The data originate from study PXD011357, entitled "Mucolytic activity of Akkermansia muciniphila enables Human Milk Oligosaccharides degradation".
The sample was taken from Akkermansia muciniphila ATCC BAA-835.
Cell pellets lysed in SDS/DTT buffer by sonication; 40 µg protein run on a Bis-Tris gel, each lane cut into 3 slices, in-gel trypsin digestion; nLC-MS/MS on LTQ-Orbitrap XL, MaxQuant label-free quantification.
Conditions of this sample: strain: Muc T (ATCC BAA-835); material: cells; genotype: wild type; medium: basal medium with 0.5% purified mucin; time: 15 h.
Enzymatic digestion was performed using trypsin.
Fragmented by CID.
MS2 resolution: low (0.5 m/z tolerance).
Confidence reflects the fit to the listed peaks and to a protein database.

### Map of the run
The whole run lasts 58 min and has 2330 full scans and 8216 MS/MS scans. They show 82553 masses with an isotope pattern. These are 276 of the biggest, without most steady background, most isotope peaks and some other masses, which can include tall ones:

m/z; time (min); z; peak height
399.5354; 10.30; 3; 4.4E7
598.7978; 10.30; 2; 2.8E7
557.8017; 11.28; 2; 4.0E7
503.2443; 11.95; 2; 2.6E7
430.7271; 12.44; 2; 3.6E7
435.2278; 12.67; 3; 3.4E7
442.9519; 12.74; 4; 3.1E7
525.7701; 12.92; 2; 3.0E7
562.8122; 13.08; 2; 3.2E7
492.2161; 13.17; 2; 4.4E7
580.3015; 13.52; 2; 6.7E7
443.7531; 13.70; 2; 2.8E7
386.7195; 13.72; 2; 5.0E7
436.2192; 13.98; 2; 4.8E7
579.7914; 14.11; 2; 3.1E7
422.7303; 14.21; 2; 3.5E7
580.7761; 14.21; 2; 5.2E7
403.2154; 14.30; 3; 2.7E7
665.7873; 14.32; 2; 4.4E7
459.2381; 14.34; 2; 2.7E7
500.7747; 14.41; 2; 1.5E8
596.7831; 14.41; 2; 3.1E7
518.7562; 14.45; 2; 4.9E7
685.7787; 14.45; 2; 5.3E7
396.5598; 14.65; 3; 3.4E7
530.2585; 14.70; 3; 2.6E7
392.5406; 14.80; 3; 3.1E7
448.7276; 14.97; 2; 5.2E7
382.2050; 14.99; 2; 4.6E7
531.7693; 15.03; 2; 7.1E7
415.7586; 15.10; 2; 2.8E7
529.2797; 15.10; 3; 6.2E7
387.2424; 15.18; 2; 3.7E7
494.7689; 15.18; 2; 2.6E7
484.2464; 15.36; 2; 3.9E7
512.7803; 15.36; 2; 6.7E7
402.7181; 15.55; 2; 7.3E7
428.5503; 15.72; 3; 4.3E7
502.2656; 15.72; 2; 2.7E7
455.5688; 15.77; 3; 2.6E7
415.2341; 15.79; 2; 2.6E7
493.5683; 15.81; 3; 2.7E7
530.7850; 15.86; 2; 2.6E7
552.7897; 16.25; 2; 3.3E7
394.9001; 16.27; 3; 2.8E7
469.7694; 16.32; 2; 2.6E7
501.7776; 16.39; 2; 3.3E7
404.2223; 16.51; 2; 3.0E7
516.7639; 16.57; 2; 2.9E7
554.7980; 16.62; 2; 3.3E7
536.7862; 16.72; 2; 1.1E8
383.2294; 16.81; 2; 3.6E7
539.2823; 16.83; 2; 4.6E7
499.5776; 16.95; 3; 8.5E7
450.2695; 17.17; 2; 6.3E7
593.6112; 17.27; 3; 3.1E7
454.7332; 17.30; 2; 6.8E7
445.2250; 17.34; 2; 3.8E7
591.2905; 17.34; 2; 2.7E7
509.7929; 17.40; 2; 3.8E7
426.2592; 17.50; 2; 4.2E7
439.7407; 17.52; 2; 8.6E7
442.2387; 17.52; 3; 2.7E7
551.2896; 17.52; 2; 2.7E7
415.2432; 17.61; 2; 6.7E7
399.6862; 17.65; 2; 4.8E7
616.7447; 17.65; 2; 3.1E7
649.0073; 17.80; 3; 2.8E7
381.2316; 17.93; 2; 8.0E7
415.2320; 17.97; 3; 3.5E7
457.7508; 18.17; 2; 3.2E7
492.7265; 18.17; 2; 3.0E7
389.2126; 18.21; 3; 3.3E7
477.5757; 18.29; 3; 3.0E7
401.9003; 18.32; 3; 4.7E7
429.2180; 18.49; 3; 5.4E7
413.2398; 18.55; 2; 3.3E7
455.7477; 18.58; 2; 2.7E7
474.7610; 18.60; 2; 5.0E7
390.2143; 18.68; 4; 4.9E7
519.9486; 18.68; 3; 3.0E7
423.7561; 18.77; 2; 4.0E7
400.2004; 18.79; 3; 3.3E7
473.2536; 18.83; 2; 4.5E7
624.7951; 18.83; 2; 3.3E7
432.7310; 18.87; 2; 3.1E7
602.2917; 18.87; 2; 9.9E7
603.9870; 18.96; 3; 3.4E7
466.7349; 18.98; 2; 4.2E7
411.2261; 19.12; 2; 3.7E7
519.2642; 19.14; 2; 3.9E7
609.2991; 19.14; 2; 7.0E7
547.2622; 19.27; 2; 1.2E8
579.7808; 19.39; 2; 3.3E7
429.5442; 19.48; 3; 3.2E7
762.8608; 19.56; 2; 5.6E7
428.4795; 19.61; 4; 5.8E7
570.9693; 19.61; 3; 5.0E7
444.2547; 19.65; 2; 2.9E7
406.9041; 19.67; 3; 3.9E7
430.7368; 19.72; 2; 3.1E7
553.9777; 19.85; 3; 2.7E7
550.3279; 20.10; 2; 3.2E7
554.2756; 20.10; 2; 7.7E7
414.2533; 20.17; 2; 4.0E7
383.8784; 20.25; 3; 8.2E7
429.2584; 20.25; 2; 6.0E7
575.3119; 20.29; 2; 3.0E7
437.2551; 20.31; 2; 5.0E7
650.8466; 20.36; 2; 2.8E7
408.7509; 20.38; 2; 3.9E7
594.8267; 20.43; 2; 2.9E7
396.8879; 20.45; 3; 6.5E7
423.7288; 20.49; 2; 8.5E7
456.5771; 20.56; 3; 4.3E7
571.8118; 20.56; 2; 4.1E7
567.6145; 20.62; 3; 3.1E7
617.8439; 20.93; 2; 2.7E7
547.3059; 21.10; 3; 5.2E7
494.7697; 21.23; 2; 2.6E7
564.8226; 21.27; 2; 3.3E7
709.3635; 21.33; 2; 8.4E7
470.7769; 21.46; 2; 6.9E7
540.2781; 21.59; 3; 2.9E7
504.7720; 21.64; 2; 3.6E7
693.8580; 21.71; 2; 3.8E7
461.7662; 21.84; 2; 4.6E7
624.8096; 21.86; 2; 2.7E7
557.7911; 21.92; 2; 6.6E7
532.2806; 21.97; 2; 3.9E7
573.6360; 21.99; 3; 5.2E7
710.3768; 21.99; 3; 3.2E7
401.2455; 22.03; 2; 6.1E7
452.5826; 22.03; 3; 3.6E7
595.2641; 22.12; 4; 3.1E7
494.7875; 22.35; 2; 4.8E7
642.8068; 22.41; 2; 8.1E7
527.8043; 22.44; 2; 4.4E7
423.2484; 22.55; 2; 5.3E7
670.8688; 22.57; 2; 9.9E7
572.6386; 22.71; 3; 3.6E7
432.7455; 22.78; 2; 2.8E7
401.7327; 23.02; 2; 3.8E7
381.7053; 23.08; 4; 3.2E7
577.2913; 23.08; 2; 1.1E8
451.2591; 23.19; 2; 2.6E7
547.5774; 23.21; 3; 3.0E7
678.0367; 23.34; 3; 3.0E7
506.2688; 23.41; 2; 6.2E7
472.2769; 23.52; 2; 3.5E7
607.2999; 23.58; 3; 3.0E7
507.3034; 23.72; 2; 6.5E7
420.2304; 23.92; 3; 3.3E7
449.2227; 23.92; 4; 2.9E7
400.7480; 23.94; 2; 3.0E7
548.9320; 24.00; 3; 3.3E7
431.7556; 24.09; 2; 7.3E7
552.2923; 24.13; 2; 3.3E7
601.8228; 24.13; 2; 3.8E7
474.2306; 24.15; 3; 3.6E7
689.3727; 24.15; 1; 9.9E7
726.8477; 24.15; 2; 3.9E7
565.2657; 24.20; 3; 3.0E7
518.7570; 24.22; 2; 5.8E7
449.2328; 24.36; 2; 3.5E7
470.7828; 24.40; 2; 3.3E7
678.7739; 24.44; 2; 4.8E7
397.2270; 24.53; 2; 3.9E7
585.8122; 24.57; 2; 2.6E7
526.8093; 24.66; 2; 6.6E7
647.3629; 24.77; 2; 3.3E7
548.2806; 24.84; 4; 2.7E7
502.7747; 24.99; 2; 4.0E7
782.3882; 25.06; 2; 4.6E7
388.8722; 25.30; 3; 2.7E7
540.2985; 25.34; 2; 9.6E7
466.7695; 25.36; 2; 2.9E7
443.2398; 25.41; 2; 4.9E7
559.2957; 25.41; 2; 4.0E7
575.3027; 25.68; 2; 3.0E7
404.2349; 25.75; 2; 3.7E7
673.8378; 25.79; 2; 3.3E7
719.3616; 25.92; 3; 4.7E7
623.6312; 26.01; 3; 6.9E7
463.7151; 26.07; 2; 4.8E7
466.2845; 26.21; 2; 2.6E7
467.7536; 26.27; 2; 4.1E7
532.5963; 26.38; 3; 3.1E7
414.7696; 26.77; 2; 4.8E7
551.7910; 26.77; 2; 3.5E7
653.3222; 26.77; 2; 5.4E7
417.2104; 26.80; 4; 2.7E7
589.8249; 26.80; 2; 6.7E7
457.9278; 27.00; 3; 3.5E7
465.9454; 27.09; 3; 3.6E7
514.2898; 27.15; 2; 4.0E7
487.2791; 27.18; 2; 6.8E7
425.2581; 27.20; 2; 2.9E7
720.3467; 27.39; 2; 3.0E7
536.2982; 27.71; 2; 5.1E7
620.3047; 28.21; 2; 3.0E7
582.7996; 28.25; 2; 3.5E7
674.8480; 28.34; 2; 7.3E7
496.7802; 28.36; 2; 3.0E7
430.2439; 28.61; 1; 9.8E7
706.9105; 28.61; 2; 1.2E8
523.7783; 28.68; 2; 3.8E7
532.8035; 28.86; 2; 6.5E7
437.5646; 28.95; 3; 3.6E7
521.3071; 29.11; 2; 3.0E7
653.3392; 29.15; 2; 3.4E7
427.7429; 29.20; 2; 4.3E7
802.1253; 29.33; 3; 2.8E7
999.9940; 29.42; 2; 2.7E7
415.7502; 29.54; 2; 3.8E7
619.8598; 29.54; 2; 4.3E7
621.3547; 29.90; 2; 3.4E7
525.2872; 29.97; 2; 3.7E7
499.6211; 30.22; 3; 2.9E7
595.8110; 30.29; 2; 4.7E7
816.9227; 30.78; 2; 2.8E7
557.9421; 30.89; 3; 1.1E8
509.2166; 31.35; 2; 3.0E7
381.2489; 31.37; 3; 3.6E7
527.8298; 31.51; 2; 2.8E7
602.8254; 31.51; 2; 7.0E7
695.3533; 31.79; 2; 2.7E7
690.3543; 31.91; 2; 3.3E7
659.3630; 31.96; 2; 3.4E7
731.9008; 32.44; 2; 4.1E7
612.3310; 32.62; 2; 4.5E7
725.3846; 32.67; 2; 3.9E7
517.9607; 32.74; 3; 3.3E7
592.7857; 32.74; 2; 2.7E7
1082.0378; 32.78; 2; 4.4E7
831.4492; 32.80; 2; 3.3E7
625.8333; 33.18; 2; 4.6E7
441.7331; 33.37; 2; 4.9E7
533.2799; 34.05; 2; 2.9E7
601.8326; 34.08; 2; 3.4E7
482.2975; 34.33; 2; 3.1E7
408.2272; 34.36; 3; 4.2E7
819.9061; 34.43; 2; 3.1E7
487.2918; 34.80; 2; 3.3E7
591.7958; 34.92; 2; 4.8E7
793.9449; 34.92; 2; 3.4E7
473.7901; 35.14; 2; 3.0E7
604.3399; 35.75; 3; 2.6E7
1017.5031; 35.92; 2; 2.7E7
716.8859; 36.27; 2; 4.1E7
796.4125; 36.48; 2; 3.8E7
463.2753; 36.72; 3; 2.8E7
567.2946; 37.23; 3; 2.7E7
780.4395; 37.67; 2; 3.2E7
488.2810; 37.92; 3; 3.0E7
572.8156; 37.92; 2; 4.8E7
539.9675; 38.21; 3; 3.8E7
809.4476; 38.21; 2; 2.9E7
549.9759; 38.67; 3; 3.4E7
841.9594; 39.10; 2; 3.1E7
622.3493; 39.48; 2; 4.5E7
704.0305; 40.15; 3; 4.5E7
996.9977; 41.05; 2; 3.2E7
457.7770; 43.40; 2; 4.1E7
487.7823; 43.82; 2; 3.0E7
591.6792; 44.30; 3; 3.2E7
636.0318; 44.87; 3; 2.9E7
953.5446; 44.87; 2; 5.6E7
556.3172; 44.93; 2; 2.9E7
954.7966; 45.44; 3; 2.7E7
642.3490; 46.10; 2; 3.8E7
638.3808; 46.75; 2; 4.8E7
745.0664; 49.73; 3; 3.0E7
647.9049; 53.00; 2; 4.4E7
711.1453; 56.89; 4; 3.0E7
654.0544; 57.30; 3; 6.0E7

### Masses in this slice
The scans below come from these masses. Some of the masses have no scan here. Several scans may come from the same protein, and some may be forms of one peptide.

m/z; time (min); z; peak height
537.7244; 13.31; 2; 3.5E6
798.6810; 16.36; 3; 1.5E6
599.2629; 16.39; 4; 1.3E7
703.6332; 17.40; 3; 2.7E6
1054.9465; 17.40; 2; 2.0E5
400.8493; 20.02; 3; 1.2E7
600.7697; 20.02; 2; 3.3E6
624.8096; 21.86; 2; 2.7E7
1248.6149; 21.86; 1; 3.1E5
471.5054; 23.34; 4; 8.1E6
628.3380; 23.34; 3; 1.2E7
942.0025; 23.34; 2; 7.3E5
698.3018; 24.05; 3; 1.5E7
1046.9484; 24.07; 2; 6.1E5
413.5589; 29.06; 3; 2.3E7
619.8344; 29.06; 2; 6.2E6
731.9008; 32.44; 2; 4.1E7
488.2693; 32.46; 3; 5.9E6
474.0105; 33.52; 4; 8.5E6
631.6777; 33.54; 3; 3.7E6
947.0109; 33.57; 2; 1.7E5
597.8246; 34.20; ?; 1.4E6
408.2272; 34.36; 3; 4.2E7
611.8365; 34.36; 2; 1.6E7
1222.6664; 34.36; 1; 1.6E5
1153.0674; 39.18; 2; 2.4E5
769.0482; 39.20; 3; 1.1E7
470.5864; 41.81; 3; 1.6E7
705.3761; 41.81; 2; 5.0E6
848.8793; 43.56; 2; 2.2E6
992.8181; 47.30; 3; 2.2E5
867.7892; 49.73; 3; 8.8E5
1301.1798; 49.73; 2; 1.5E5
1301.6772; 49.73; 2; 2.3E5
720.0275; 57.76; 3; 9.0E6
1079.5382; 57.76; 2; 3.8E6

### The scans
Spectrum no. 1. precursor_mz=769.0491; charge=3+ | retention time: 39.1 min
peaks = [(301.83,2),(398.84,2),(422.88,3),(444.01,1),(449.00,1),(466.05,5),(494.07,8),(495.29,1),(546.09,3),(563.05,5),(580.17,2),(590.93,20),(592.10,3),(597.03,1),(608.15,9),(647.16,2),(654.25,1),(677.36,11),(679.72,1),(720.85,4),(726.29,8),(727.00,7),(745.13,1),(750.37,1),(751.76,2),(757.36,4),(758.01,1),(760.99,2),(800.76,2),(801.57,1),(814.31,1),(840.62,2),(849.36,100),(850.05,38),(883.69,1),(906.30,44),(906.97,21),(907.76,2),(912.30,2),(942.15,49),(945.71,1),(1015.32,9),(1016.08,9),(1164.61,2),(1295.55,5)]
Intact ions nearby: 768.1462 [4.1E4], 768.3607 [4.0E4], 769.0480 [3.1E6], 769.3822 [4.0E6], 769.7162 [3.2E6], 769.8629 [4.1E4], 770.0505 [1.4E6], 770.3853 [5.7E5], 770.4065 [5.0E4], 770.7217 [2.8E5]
Call: GAFFANPC[Carbamidomethyl]FTQIHPTC[Carbamidomethyl]IPVK (prob. 90%)
Source protein: succinate dehydrogenase (Amuc_0985, B2UQS9)
Fragment ions:
  422.88 b(4)+
  466.05 a(5)+
  494.07 b(5)+
  590.93 b(6)-NH3+
  592.10 b(6)-NH3+ iso1
  608.15 b(6)+
  647.16 y(11)++
  720.85 y(12)++
  726.29 y(18)+++
  849.36 y(14)++
  906.30 y(15)++
  942.15 y(16)++
  1015.32 y(17)++

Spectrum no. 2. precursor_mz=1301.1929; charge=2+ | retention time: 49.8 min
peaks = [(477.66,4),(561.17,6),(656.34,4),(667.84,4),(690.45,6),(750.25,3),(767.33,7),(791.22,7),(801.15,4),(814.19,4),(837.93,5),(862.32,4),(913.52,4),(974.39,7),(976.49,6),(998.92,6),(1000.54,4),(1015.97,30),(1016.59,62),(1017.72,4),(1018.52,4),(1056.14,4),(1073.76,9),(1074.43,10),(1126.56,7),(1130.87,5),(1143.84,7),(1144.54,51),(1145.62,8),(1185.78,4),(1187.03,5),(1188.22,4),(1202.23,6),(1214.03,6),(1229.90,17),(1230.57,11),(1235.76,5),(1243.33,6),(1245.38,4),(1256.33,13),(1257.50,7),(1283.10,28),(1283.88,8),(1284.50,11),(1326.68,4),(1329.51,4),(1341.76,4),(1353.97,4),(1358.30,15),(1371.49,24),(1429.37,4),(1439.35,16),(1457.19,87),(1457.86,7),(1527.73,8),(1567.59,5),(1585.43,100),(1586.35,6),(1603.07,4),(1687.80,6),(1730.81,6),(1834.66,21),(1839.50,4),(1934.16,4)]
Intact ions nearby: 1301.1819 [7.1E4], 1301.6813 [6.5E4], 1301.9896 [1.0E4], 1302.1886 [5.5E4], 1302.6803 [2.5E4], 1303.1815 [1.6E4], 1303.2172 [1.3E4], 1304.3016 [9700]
Call: VLDGAIVVFC[Carbamidomethyl]GVAGVQPQTETVWR (prob. 90%)
Source protein: Elongation factor G (fusA, B2UMU2)
Fragment ions:
  561.17 y(4)+
  690.45 y(5)+
  767.33 b(8)+
  791.22 y(6)+
  1016.59 y(8)+
  1017.72 y(8)+ iso1
  1073.76 y(19)++
  1074.43 b(10)+
  1126.56 y(9)-H2O+
  1144.54 y(9)+
  1145.62 y(9)+ iso1
  1230.57 b(12)+
  1243.33 y(10)+
  1284.50 b(13)-NH3+
  1358.30 b(14)+
  1371.49 y(12)+
  1527.73 y(14)+
  1567.59 b(16)-H2O+
  1585.43 b(16)+
  1586.35 b(16)+ iso1
  1687.80 y(15)+
  1834.66 y(16)+

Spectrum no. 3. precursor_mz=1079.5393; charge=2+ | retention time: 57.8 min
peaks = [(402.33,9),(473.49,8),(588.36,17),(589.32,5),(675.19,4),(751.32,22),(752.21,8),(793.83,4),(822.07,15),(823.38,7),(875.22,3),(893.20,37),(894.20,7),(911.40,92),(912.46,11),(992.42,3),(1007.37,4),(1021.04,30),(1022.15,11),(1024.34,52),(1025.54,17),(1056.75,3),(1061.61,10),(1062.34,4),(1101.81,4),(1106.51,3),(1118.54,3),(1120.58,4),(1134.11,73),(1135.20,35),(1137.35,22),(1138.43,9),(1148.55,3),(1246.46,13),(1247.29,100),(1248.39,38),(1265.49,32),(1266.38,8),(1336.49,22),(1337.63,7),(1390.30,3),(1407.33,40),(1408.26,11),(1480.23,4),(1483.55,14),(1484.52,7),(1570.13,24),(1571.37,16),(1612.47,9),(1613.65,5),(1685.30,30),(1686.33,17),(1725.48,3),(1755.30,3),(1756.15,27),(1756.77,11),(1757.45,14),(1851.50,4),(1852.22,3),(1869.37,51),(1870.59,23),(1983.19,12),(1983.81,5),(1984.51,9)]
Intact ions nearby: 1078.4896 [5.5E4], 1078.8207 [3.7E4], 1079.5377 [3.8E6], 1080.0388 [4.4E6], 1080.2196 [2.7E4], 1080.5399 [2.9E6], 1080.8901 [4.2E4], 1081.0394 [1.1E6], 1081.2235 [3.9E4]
Call: VADFLEFAQLLC[Carbamidomethyl]YDALNR (prob. 99%)
Source protein: succinate dehydrogenase (Amuc_0985, B2UQS9)
Fragment ions:
  402.33 y(3)+
  588.36 y(5)+
  589.32 y(5)+ iso1
  675.19 b(6)+
  751.32 y(6)+
  752.21 y(6)+ iso1
  822.07 b(7)+
  875.22 b(8)-H2O+
  893.20 b(8)+
  911.40 y(7)+
  912.46 y(7)+ iso1
  1007.37 y(8)-NH3+
  1021.04 y(17)-H2O++ or b(9)+
  1024.34 y(8)+
  1106.51 a(10)+
  1134.11 b(10)+
  1135.20 b(10)+ iso1
  1137.35 y(9)+
  1138.43 y(9)+ iso1
  1247.29 b(11)+
  1248.39 b(11)+ iso1
  1265.49 y(10)+
  1266.38 y(10)+ iso1
  1336.49 y(11)+
  1337.63 y(11)+ iso1
  1390.30 b(12)-NH3+
  1407.33 b(12)+
  1408.26 b(12)+ iso1
  1483.55 y(12)+
  1484.52 y(12)+ iso1
  1612.47 y(13)+
  1613.65 y(13)+ iso1
  1685.30 b(14)+
  1686.33 b(14)+ iso1
  1725.48 y(14)+
  1756.77 b(15)+
  1851.50 b(16)-H2O+
  1983.81 b(17)+

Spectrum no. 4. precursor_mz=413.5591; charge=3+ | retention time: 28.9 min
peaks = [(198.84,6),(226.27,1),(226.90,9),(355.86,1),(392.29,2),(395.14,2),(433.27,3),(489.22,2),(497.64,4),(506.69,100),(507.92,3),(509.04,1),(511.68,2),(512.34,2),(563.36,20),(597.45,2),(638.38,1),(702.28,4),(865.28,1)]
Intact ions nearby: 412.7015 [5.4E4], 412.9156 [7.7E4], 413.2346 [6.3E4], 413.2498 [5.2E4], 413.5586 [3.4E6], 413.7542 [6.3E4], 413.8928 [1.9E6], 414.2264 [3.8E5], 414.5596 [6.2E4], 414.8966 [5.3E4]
Call: ILFYTGM[Oxidation]IHK (prob. 99%)
Source protein: Elongation factor G (fusA, B2UMU2)
Fragment ions:
  226.90 b(2)+
  433.27 y(7)++
  497.64 y(8)-H2O++
  506.69 y(8)++
  563.36 y(9)++
  702.28 y(6)+
  865.28 y(7)+

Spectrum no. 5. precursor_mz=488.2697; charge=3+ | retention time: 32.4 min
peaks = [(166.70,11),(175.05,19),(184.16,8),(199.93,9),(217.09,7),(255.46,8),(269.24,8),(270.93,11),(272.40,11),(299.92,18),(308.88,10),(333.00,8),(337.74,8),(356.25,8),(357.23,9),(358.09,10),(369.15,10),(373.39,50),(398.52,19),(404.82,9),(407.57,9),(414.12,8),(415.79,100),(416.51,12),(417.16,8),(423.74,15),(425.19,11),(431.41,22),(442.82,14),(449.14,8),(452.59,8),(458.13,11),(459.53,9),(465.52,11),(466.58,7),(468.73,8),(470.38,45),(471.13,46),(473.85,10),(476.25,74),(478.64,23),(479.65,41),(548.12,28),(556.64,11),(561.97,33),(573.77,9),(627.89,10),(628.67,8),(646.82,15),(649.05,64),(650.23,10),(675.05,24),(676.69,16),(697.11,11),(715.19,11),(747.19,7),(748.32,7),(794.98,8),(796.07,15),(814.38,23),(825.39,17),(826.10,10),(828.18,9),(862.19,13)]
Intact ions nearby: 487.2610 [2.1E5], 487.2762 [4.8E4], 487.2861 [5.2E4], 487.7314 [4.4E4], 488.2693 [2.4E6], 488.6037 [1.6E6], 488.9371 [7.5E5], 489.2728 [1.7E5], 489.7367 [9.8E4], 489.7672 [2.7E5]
Call: GITITSAAVTTNWK (prob. 90%)
Source protein: Elongation factor G (fusA, B2UMU2)
Fragment ions:
  333.00 y(2)+
  358.09 b(8)++
  407.57 b(9)++
  449.14 b(10)-H2O++
  458.13 b(10)++ or a(5)+
  548.12 y(4)+
  646.82 y(12)++
  649.05 y(5)+
  650.23 y(5)+ iso1
  715.19 b(8)+
  814.38 b(9)+

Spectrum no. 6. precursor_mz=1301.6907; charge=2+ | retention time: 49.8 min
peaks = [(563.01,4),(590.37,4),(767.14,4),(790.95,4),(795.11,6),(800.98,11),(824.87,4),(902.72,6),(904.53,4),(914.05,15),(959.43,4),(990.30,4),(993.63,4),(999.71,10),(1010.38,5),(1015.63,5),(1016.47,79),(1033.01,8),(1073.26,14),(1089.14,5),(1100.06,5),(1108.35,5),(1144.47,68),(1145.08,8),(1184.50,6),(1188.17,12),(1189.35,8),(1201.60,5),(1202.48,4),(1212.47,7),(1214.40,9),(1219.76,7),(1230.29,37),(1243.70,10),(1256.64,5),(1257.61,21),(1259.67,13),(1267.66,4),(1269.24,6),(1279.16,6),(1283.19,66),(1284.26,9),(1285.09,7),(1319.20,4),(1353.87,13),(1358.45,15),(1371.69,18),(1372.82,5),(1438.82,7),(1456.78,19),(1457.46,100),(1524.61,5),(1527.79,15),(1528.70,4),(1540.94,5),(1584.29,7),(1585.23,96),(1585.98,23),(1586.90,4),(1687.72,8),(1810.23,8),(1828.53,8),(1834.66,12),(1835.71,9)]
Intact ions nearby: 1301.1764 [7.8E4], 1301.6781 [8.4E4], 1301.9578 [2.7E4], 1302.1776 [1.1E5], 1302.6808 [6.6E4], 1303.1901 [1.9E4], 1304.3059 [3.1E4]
Call: VLDGAIVVFC[Carbamidomethyl]GVAGVQPQTETVWR isolated at M+1 (prob. 90%)
Source protein: Elongation factor G (fusA, B2UMU2)
Fragment ions:
  1016.47 y(8)+
  1144.47 y(9)+
  1212.47 b(12)-H2O+
  1230.29 b(12)+
  1243.70 y(10)+
  1358.45 b(14)+
  1371.69 y(12)+
  1372.82 y(12)+ iso1
  1457.46 b(15)+
  1527.79 y(14)+
  1528.70 y(14)+ iso1
  1687.72 y(15)+
  1834.66 y(16)+
  1835.71 y(16)+ iso1

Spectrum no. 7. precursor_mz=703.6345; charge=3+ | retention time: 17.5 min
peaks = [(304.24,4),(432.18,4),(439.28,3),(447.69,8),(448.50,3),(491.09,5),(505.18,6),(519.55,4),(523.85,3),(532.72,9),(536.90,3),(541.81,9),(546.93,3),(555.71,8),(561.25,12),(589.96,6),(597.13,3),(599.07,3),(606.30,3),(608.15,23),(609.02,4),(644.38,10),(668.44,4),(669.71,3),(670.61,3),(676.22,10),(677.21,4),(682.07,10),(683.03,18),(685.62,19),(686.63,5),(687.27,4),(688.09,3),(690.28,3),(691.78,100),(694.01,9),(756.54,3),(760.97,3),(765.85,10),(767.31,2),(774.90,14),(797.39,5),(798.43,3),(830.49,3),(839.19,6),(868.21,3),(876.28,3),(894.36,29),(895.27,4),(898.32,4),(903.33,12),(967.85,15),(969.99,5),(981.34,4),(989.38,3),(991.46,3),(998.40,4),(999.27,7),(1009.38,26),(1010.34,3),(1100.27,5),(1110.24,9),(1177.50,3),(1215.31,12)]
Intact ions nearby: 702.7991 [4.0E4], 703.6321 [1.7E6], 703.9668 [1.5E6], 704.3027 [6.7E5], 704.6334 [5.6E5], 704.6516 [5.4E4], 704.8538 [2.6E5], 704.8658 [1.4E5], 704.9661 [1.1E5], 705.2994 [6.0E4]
Call: IGETHDGSTTTDWM[Oxidation]EQER (prob. 98%)
Source protein: Elongation factor G (fusA, B2UMU2)
Fragment ions:
  304.24 y(2)+
  432.18 y(3)+
  541.81 b(11)-H2O++
  561.25 y(4)+
  606.30 y(9)++
  608.15 b(12)++
  690.28 y(5)-H2O+
  691.78 y(11)-NH3++ or y(11)-H2O++
  765.85 b(14)-H2O++
  774.90 b(14)++
  797.39 b(8)+
  798.43 b(8)+ iso1
  876.28 y(6)-H2O+
  894.36 y(6)+
  895.27 y(6)+ iso1
  898.32 b(9)+
  903.33 b(16)++
  967.85 b(17)++
  969.99 y(16)++
  998.40 y(17)++
  999.27 b(10)+
  1009.38 y(7)+
  1010.34 y(7)+ iso1
  1100.27 b(11)+
  1110.24 y(8)+
  1215.31 b(12)+

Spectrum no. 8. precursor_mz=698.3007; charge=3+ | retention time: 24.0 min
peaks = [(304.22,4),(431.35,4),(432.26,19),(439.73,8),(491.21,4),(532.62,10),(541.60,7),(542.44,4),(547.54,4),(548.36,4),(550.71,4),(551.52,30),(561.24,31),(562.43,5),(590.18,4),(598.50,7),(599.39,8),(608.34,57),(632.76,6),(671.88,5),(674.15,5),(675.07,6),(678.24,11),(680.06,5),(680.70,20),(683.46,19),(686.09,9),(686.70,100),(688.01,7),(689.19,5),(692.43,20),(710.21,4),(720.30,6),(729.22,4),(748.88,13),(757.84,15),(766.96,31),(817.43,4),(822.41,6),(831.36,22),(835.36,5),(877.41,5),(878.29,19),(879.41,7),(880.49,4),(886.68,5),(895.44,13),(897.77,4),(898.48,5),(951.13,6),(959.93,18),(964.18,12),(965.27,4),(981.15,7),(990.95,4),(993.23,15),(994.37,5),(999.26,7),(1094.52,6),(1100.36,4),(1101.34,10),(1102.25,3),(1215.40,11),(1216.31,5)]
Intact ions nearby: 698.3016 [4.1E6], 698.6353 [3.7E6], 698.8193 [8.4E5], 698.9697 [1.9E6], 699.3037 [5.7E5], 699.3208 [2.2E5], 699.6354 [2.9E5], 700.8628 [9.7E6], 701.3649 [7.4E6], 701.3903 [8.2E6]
Against scan 7, the neutral mass is about 16.00 Da lighter. Recurring here: that scan's b(9)+, b(10)+, b(11)+, b(12)+, b(12)++, y(2)+, y(3)+ and y(4)+. Shifted by that mass, divided by the ion's charge: that scan's b(14)++ to 766.96, b(16)++ to 895.44, b(17)++ to 959.93, y(6)+ to 878.29, y(7)+ to 993.23.
Call: IGETHDGSTTTDWMEQER (prob. 99%)
Source protein: Elongation factor G (fusA, B2UMU2)
Fragment ions:
  304.22 y(2)+
  432.26 y(3)+
  550.71 b(11)++
  561.24 y(4)+
  562.43 y(4)+ iso1
  608.34 b(12)++
  674.15 y(5)-H2O+
  683.46 y(11)-H2O++
  710.21 b(7)+
  757.84 b(14)-H2O++
  766.96 b(14)++
  831.36 b(15)++
  878.29 y(6)+
  879.41 y(6)+ iso1
  895.44 b(16)++
  898.48 b(9)+
  959.93 b(17)++
  993.23 y(7)+
  994.37 y(7)+ iso1
  999.26 b(10)+
  1094.52 y(8)+
  1100.36 b(11)+
  1215.40 b(12)+
  1216.31 b(12)+ iso1

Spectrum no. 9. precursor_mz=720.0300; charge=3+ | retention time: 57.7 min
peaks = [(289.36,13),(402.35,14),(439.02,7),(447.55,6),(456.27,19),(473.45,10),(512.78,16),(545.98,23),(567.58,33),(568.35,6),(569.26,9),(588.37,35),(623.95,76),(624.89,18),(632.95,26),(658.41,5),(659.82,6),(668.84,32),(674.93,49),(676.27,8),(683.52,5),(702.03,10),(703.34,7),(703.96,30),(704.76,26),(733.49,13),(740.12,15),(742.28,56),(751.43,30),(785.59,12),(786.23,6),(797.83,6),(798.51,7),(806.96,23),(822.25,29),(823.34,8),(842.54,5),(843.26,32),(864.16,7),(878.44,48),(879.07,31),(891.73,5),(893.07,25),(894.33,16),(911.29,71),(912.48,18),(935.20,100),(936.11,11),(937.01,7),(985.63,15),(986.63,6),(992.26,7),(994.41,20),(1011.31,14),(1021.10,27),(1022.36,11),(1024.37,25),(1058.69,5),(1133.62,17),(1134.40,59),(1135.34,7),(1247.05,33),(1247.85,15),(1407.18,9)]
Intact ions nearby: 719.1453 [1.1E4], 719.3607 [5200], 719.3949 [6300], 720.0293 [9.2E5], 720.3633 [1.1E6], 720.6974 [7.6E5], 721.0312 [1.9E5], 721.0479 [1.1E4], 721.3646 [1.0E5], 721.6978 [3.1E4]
The same neutral mass as scan 3, at another charge and at about the same time. Recurring here: that scan's b(6)+, b(7)+, b(10)+, y(5)+, y(6)+, y(7)+ and y(8)+.
Call: VADFLEFAQLLC[Carbamidomethyl]YDALNR (prob. 99%)
Source protein: succinate dehydrogenase (Amuc_0985, B2UQS9)
Fragment ions:
  512.78 y(8)++
  545.98 b(5)+
  567.58 b(10)++
  569.26 y(9)++
  588.37 y(5)+
  659.82 y(11)-H2O++
  668.84 y(11)++
  674.93 b(6)+
  742.28 y(12)++
  751.43 y(6)+
  785.59 b(13)++
  797.83 y(13)-H2O++
  806.96 y(13)++
  822.25 b(7)+
  823.34 b(7)+ iso1
  843.26 b(14)++
  879.07 b(15)++
  893.07 b(8)+ or y(7)-H2O+
  894.33 y(7)-NH3+
  911.29 y(7)+
  912.48 y(7)+ iso1
  935.20 b(16)++
  992.26 b(17)++
  994.41 y(16)++
  1021.10 y(17)-H2O++ or b(9)+
  1024.37 y(8)+
  1134.40 b(10)+
  1135.34 b(10)+ iso1

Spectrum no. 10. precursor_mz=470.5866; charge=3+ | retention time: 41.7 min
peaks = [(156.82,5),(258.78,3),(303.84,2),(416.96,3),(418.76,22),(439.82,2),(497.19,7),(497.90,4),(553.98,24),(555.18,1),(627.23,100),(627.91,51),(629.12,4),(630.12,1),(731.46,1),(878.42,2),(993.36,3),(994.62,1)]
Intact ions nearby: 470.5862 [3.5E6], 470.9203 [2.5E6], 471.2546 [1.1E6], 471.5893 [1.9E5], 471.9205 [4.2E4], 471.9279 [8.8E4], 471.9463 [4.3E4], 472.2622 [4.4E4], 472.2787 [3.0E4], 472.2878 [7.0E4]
Call: GVFLDFADEIKR (prob. 99%)
Source protein: succinate dehydrogenase (Amuc_0985, B2UQS9)
Fragment ions:
  303.84 b(3)+
  416.96 b(4)+
  418.76 y(10)+++
  497.19 y(8)++
  497.90 b(9)++
  553.98 y(9)++ or b(10)++
  627.23 y(10)++
  878.42 y(7)+
  993.36 y(8)+

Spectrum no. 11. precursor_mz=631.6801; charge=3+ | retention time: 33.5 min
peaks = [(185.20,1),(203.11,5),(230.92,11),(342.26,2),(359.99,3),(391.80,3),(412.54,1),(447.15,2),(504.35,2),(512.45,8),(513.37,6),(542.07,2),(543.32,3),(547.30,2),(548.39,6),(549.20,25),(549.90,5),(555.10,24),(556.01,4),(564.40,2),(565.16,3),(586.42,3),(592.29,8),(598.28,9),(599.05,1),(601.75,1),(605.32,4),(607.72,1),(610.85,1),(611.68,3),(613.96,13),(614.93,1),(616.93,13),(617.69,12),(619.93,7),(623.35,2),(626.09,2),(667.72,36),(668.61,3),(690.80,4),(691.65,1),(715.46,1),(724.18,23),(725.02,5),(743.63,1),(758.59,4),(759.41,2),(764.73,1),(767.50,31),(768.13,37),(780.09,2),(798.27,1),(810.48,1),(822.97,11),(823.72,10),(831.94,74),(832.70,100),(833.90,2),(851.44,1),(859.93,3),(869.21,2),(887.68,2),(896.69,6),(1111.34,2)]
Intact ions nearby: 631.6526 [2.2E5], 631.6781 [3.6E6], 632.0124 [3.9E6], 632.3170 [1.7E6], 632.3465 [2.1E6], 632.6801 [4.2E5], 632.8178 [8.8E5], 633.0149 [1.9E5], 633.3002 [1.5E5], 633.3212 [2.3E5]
Call: TEESLTHAIERIPQLR (prob. 99%)
Source protein: succinate dehydrogenase (Amuc_0985, B2UQS9)
Fragment ions:
  203.11 a(2)+
  230.92 b(2)+
  391.80 y(6)++
  548.39 y(9)++
  549.20 y(14)-H2O+++
  555.10 y(14)+++
  598.28 y(15)+++
  616.93 y(10)++
  667.72 y(11)++
  690.80 b(12)++
  724.18 y(12)++
  758.59 y(13)-H2O++
  767.50 y(13)++
  822.97 y(14)-H2O++
  831.94 y(14)++
  859.93 b(15)++
  896.69 y(15)++

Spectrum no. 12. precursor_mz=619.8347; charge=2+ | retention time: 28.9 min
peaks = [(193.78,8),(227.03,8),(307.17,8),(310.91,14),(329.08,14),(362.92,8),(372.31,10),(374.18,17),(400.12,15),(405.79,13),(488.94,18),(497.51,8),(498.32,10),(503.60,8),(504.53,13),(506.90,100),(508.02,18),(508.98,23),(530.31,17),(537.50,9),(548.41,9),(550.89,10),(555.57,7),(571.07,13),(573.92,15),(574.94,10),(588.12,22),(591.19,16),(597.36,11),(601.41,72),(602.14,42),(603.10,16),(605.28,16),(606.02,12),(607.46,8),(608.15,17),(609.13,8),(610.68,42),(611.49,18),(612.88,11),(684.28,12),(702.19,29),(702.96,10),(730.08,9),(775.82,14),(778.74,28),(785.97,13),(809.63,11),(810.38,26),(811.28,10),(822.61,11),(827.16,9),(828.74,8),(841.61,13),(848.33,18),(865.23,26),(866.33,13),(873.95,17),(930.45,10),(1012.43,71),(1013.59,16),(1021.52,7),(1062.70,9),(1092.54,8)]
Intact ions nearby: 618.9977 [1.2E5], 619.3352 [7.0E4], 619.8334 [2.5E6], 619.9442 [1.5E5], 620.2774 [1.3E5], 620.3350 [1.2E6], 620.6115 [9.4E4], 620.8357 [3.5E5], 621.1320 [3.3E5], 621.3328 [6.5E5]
Same neutral mass as scan 4, at another charge and at about the same time. Shared peaks include scan 4's b(2)+, y(6)+, y(7)+ and y(8)++.
Call: ILFYTGM[Oxidation]IHK (prob. 95%)
Source protein: Elongation factor G (fusA, B2UMU2)
Fragment ions:
  227.03 b(2)+
  374.18 b(3)+
  506.90 y(8)++
  601.41 y(5)+
  610.68 precursor-H2O++
  684.28 y(6)-H2O+
  702.19 y(6)+
  848.33 y(7)-NH3+
  865.23 y(7)+
  866.33 y(7)+ iso1
  1012.43 y(8)+
  1013.59 y(8)+ iso1
  1092.54 b(9)+

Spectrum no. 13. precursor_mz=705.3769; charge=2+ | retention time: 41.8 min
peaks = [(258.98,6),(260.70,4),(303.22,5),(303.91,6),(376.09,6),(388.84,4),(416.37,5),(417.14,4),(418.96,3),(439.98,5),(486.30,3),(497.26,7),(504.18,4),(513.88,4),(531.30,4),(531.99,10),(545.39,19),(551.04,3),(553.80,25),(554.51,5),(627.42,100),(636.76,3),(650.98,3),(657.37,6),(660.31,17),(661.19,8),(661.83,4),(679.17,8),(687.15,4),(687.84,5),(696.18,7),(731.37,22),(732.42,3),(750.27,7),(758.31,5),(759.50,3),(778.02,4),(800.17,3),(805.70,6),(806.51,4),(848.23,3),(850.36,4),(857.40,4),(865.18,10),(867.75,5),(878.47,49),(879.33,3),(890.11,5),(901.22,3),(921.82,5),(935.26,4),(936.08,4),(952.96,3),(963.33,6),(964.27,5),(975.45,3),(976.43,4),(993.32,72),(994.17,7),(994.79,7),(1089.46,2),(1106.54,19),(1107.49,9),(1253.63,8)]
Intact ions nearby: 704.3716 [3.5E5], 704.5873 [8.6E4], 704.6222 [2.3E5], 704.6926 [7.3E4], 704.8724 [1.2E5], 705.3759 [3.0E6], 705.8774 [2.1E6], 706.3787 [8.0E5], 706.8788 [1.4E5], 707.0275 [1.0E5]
The same neutral mass as scan 10, in a different charge state and at about the same time. Recurring here: that scan's y(7)+, y(8)+ and y(10)++.
Call: GVFLDFADEIKR (prob. 99%)
Source protein: succinate dehydrogenase (Amuc_0985, B2UQS9)
Fragment ions:
  303.22 y(2)+
  416.37 y(3)+
  504.18 a(5)+
  531.99 b(5)+
  545.39 y(4)+
  553.80 y(9)++
  627.42 y(10)++
  660.31 y(5)+
  679.17 b(6)+
  731.37 y(6)+
  750.27 b(7)+
  865.18 b(8)+
  878.47 y(7)+
  879.33 y(7)+ iso1
  975.45 y(8)-H2O+
  993.32 y(8)+
  994.17 y(8)+ iso1
  1106.54 y(9)+
  1253.63 y(10)+

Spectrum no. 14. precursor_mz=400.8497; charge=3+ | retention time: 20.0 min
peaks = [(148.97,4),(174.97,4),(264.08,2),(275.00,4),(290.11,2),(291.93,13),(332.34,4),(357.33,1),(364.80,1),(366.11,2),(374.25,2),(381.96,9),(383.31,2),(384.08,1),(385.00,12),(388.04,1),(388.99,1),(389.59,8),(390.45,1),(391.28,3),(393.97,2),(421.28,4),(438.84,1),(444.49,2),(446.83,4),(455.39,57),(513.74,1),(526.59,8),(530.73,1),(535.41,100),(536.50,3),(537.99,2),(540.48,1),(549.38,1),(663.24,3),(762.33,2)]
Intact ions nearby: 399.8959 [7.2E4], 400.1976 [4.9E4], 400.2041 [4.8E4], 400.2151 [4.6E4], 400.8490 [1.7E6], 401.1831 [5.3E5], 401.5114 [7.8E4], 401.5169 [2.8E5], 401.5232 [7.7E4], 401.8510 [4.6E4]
Call: MC[Carbamidomethyl]FVNKMDR (prob. 99%)
Source protein: Elongation factor G (fusA, B2UMU2)
Fragment ions:
  174.97 y(1)+
  290.11 y(2)+
  291.93 b(2)+
  332.34 y(5)++
  381.96 y(6)++ or b(6)-H2O++
  455.39 y(7)++
  535.41 y(8)++
  537.99 b(4)+
  663.24 y(5)+

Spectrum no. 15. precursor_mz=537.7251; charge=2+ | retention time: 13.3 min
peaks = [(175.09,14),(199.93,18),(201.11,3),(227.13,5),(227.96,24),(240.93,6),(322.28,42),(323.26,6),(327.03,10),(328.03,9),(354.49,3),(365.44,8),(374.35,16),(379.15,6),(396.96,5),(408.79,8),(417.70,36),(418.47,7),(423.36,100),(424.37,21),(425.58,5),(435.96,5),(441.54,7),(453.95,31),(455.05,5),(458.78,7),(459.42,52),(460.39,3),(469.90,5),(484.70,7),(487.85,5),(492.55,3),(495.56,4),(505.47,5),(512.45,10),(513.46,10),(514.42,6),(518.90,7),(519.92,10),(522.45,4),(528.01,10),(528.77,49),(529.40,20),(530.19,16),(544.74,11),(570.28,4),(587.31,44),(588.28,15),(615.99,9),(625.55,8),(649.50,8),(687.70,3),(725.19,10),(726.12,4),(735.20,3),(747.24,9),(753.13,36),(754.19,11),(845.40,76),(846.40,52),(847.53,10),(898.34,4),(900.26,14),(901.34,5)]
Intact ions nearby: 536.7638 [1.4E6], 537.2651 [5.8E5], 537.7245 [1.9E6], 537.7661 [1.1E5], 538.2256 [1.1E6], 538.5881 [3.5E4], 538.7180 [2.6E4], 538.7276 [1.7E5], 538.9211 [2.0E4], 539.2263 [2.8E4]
Call: [Gln->pyro-Glu]-QESC[Carbamidomethyl]GAHFR (prob. 99%)
Source protein: succinate dehydrogenase (Amuc_0985, B2UQS9)
Fragment ions:
  175.09 y(1)+
  240.93 b(2)+
  322.28 y(2)+
  374.35 y(6)++
  417.70 y(7)++
  459.42 y(3)+
  460.39 y(3)+ iso1
  528.01 b(5)-NH3+
  528.77 precursor-H2O++
  570.28 y(5)-NH3+
  587.31 y(5)+
  588.28 y(5)+ iso1
  615.99 b(6)+
  725.19 a(7)+
  735.20 b(7)-H2O+
  747.24 y(6)+
  753.13 b(7)+
  754.19 b(7)+ iso1
  900.26 b(8)+
  901.34 b(8)+ iso1

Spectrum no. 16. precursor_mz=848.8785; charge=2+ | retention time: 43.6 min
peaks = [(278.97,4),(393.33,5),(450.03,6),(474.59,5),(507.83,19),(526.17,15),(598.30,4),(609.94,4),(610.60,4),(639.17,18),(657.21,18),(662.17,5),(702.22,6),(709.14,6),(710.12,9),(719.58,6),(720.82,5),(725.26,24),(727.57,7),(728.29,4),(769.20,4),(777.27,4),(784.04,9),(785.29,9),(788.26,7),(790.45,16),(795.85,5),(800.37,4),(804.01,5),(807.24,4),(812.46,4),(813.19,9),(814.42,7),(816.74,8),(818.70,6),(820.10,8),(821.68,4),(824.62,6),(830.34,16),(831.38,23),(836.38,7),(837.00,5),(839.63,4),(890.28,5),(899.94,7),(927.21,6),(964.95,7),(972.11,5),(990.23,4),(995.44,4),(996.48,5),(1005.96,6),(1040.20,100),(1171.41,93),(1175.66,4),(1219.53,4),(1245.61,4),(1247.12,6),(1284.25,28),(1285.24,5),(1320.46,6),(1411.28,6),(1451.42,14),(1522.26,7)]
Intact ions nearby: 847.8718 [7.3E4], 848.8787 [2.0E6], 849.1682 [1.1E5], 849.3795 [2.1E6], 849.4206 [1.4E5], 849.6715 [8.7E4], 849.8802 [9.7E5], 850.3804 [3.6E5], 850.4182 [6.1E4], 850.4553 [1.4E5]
Call: ELGLIMWEDC[Carbamidomethyl]GM[Oxidation]AR (prob. 99%)
Source protein: succinate dehydrogenase (Amuc_0985, B2UQS9)
Fragment ions:
  450.03 y(4)+
  526.17 b(5)+
  609.94 y(5)+
  639.17 b(6)-H2O+
  657.21 b(6)+
  725.26 y(6)+
  784.04 y(13)++
  1040.20 y(8)+
  1171.41 y(9)+
  1284.25 y(10)+
  1285.24 y(10)+ iso1
  1451.42 b(12)+

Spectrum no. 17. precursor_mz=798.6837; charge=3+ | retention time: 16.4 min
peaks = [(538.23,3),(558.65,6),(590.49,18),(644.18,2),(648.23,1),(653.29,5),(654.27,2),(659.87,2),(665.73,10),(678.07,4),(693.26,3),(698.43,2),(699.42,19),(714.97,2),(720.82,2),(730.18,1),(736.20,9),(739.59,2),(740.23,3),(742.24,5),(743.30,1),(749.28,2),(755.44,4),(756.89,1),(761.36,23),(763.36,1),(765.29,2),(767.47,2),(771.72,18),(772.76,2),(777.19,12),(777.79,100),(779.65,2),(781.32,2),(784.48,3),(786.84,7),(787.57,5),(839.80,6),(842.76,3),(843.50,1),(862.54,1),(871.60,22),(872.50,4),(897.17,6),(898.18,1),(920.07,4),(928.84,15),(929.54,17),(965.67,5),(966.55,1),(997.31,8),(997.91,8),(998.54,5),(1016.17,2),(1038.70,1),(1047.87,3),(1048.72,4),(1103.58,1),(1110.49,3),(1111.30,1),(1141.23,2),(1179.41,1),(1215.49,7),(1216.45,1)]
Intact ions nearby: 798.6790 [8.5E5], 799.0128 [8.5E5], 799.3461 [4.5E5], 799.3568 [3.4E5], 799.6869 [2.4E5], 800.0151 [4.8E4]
Call: IGETHDGSTTTDWM[Oxidation]EQERER (prob. 98%)
Source protein: Elongation factor G (fusA, B2UMU2)
Fragment ions:
  538.23 b(5)+
  590.49 y(8)++
  653.29 b(6)+
  654.27 b(6)+ iso1
  665.73 y(16)+++
  699.42 y(5)-H2O+ or y(17)+++
  736.20 y(18)-H2O+++
  761.36 y(19)+++
  871.60 y(14)++
  928.84 y(15)++
  997.91 y(16)++
  1047.87 y(17)++
  1110.49 b(19)++
  1215.49 b(12)+
  1216.45 b(12)+ iso1

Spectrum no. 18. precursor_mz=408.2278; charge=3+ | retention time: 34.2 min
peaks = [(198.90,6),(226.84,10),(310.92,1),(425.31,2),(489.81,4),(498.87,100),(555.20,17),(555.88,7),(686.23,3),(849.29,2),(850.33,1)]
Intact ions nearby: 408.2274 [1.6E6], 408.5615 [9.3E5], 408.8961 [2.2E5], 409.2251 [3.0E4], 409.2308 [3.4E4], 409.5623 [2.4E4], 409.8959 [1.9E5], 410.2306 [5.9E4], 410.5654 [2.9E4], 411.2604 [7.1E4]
Compared with scan 12, the neutral mass is about 15.99 Da lighter. Recurring here: that scan's b(2)+. Moved by the same mass, divided by the ion's charge: scan 12's y(6)+ to 686.23, y(7)+ to 849.29, y(8)++ to 498.87.
Call: ILFYTGMIHK (prob. 99%)
Source protein: Elongation factor G (fusA, B2UMU2)
Fragment ions:
  226.84 b(2)+
  489.81 y(8)-H2O++
  498.87 y(8)++
  555.20 y(9)++
  686.23 y(6)+
  849.29 y(7)+
  850.33 y(7)+ iso1

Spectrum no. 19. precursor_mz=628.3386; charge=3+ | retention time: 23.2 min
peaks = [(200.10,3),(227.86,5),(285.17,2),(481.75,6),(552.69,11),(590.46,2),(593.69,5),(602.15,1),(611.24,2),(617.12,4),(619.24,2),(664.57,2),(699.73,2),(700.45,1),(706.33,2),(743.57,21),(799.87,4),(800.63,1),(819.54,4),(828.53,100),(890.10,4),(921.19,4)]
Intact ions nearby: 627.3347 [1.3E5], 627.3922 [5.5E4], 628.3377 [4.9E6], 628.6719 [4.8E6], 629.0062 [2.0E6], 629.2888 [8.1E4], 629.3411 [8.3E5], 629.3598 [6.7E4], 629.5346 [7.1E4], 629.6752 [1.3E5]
Call: NIGISAHIDAGKTTLSER (prob. 90%)
Source protein: Elongation factor G (fusA, B2UMU2)
Fragment ions:
  200.10 a(2)+
  227.86 b(2)+
  481.75 y(9)++
  552.69 y(16)+++
  590.46 y(17)+++
  706.33 y(6)+
  743.57 y(14)++
  799.87 y(15)++
  819.54 y(16)-H2O++
  828.53 y(16)++
  921.19 b(9)+

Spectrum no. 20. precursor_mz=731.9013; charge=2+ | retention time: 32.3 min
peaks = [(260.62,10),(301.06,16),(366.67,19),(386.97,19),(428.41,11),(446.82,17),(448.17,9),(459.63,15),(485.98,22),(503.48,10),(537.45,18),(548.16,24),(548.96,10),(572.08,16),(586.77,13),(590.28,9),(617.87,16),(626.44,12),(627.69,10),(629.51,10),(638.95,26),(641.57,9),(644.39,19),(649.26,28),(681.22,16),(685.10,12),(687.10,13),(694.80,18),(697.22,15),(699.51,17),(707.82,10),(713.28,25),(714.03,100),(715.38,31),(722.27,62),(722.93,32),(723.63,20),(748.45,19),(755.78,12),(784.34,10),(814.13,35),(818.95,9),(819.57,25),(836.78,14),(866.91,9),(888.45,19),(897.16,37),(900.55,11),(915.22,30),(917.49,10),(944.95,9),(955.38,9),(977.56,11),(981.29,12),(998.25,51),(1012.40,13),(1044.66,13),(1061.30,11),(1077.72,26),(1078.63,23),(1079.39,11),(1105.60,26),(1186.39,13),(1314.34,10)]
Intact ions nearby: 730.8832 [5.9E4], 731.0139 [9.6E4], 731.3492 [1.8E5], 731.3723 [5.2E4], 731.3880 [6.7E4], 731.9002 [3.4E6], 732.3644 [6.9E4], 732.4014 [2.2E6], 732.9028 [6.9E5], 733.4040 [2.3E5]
The same neutral mass as scan 5, at another charge and at about the same time. The peaks in common include that scan's b(8)+, b(9)+, y(4)+ and y(5)+.
Call: GITITSAAVTTNWK (prob. 99%)
Source protein: Elongation factor G (fusA, B2UMU2)
Fragment ions:
  548.16 y(4)+
  548.96 y(4)+ iso1
  626.44 b(7)-H2O+
  644.39 b(7)+
  649.26 y(5)+
  715.38 b(8)+
  722.93 precursor-H2O++
  748.45 y(6)+
  814.13 b(9)+
  819.57 y(7)+
  977.56 y(9)+

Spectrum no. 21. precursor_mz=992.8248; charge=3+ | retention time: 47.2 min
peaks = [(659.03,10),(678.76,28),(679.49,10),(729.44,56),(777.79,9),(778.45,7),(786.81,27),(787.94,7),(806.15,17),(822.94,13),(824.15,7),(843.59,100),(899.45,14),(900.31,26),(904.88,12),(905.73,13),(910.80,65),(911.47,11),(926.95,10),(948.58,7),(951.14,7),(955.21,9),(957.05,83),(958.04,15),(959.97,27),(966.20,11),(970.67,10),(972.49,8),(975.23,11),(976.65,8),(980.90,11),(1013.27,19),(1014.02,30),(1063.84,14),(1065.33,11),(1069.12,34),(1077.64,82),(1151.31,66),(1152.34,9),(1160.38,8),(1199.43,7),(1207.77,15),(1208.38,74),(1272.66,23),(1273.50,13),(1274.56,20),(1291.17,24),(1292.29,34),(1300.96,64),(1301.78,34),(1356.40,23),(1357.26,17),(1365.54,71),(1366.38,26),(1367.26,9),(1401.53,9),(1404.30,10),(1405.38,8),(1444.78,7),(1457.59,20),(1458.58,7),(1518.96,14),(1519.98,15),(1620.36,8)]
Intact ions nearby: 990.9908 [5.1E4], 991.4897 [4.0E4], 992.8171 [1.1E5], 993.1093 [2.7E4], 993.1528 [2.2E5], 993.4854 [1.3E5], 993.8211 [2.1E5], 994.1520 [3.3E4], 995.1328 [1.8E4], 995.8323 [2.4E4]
Call: VFEGENFQLNIIDTPGHVDFTAEVER (prob. 99%)
Source protein: Elongation factor G (fusA, B2UMU2)
Fragment ions:
  659.03 b(6)-NH3+
  678.76 y(12)++
  729.44 y(13)++
  777.79 y(14)-H2O++
  786.81 y(14)++
  806.15 b(7)-NH3+
  843.59 y(15)++
  900.31 y(16)++
  910.80 y(24)+++
  951.14 b(8)+
  957.05 y(17)++
  959.97 y(25)+++
  966.20 y(8)+
  1013.27 y(18)++
  1063.84 b(19)++
  1065.33 y(9)+
  1077.64 y(19)++
  1151.31 y(20)++
  1160.38 b(10)-H2O+
  1208.38 y(21)++
  1272.66 y(22)++
  1300.96 y(23)++
  1356.40 y(12)+
  1357.26 y(12)+ iso1
  1365.54 y(24)++
  1401.53 b(25)++
  1457.59 y(13)+
  1458.58 y(13)+ iso1
  1620.36 b(14)+

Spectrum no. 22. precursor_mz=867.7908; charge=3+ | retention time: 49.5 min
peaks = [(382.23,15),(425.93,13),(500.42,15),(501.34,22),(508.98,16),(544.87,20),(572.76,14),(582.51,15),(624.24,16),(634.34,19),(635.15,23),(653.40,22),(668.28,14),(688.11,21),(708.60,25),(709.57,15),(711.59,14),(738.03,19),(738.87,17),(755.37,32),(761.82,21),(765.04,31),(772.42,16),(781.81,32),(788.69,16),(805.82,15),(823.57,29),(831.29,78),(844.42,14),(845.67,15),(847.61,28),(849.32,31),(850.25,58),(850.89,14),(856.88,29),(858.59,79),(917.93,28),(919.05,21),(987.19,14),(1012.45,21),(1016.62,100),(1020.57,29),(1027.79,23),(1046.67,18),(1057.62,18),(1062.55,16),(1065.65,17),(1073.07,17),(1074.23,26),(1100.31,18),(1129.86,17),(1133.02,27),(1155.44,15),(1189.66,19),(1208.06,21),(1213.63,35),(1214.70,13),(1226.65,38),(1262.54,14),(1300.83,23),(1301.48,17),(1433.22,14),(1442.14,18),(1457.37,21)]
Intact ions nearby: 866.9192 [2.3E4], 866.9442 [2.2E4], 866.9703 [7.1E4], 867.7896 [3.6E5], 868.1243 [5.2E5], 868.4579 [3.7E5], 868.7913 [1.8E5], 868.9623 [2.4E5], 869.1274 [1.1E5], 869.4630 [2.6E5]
Call: VLDGAIVVFC[Carbamidomethyl]GVAGVQPQTETVWR (prob. 90%)
Source protein: Elongation factor G (fusA, B2UMU2)
Fragment ions:
  572.76 y(9)++
  668.28 b(7)+
  755.37 y(14)-H2O++
  844.42 y(15)++
  917.93 y(16)++
  1016.62 y(8)+
  1062.55 b(21)-H2O++
  1301.48 b(13)+

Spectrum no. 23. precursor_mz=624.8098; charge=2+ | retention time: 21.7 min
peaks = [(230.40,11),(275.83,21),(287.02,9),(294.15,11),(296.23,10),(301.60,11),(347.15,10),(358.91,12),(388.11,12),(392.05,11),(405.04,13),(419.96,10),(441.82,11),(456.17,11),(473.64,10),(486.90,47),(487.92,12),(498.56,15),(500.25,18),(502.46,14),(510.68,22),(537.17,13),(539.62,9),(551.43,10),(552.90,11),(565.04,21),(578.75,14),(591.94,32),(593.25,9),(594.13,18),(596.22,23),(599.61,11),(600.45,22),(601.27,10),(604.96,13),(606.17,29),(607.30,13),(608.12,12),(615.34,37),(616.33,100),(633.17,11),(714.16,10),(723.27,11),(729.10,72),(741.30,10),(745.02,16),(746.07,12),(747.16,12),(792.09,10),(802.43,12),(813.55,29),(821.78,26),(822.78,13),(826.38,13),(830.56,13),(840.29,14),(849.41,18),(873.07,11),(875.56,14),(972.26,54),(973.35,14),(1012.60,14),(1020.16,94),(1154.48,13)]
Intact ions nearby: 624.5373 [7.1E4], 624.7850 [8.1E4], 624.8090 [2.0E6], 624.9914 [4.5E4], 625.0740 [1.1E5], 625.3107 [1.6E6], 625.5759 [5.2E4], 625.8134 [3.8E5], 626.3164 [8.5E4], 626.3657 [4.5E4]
Call: VEYQLPDGEAK (prob. 95%)
Source protein: succinate dehydrogenase (Amuc_0985, B2UQS9)
Fragment ions:
  347.15 y(3)+
  392.05 b(3)+
  510.68 y(9)++
  615.34 precursor-H2O++
  633.17 b(5)+
  729.10 y(7)+
  1020.16 y(9)+

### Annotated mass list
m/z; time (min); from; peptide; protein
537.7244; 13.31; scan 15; [Gln->pyro-Glu]-QESC[Carbamidomethyl]GAHFR; succinate dehydrogenase (B2UQS9)
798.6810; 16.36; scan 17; IGETHDGSTTTDWM[Oxidation]EQERER; fusA
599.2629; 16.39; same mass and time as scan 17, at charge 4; IGETHDGSTTTDWM[Oxidation]EQERER; fusA
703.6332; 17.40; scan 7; IGETHDGSTTTDWM[Oxidation]EQER; fusA
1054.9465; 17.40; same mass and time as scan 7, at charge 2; IGETHDGSTTTDWM[Oxidation]EQER; fusA
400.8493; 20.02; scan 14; MC[Carbamidomethyl]FVNKMDR; fusA
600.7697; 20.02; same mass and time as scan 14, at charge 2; MC[Carbamidomethyl]FVNKMDR; fusA
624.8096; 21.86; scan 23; VEYQLPDGEAK; succinate dehydrogenase (B2UQS9)
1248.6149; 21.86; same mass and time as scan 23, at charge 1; VEYQLPDGEAK; succinate dehydrogenase (B2UQS9)
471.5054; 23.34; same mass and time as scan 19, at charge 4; NIGISAHIDAGKTTLSER; fusA
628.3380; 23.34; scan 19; NIGISAHIDAGKTTLSER; fusA
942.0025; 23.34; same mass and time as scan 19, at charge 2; NIGISAHIDAGKTTLSER; fusA
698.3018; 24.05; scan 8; IGETHDGSTTTDWMEQER; fusA
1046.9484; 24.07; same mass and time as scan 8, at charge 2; IGETHDGSTTTDWMEQER; fusA
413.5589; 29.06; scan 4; ILFYTGM[Oxidation]IHK; fusA
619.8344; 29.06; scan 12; ILFYTGM[Oxidation]IHK; fusA
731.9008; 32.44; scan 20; GITITSAAVTTNWK; fusA
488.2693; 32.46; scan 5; GITITSAAVTTNWK; fusA
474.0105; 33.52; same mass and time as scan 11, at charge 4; TEESLTHAIERIPQLR; succinate dehydrogenase (B2UQS9)
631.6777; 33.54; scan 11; TEESLTHAIERIPQLR; succinate dehydrogenase (B2UQS9)
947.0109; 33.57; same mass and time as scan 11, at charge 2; TEESLTHAIERIPQLR; succinate dehydrogenase (B2UQS9)
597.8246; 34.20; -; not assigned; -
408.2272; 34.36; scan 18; ILFYTGMIHK; fusA
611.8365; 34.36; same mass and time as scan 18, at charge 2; ILFYTGMIHK; fusA
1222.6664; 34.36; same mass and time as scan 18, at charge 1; ILFYTGMIHK; fusA
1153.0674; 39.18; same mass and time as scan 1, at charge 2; GAFFANPC[Carbamidomethyl]FTQIHPTC[Carbamidomethyl]IPVK; succinate dehydrogenase (B2UQS9)
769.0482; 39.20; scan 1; GAFFANPC[Carbamidomethyl]FTQIHPTC[Carbamidomethyl]IPVK; succinate dehydrogenase (B2UQS9)
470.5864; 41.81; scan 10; GVFLDFADEIKR; succinate dehydrogenase (B2UQS9)
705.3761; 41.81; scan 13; GVFLDFADEIKR; succinate dehydrogenase (B2UQS9)
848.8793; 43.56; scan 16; ELGLIMWEDC[Carbamidomethyl]GM[Oxidation]AR; succinate dehydrogenase (B2UQS9)
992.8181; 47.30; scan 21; VFEGENFQLNIIDTPGHVDFTAEVER; fusA
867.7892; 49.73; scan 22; VLDGAIVVFC[Carbamidomethyl]GVAGVQPQTETVWR; fusA
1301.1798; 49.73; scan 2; VLDGAIVVFC[Carbamidomethyl]GVAGVQPQTETVWR; fusA
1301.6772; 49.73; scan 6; VLDGAIVVFC[Carbamidomethyl]GVAGVQPQTETVWR isolated at M+1; fusA
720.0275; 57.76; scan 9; VADFLEFAQLLC[Carbamidomethyl]YDALNR; succinate dehydrogenase (B2UQS9)
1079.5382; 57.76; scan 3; VADFLEFAQLLC[Carbamidomethyl]YDALNR; succinate dehydrogenase (B2UQS9)

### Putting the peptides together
- Scans 1, 3, 9, 10, 11, 13, 15, 16 and 23: 7 peptides of succinate dehydrogenase (Amuc_0985, B2UQS9). These scans cover residues 262-281, 368-379, 519-548 and 574-611 of its 652 residues.
- Scans 2, 4, 5, 6, 7, 8, 12, 14, 17, 18, 19, 20, 21 and 22: 8 peptides of Elongation factor G (fusA, B2UMU2). These scans cover residues 19-80, 90-115, 119-142 and 152-160 of its 715 residues.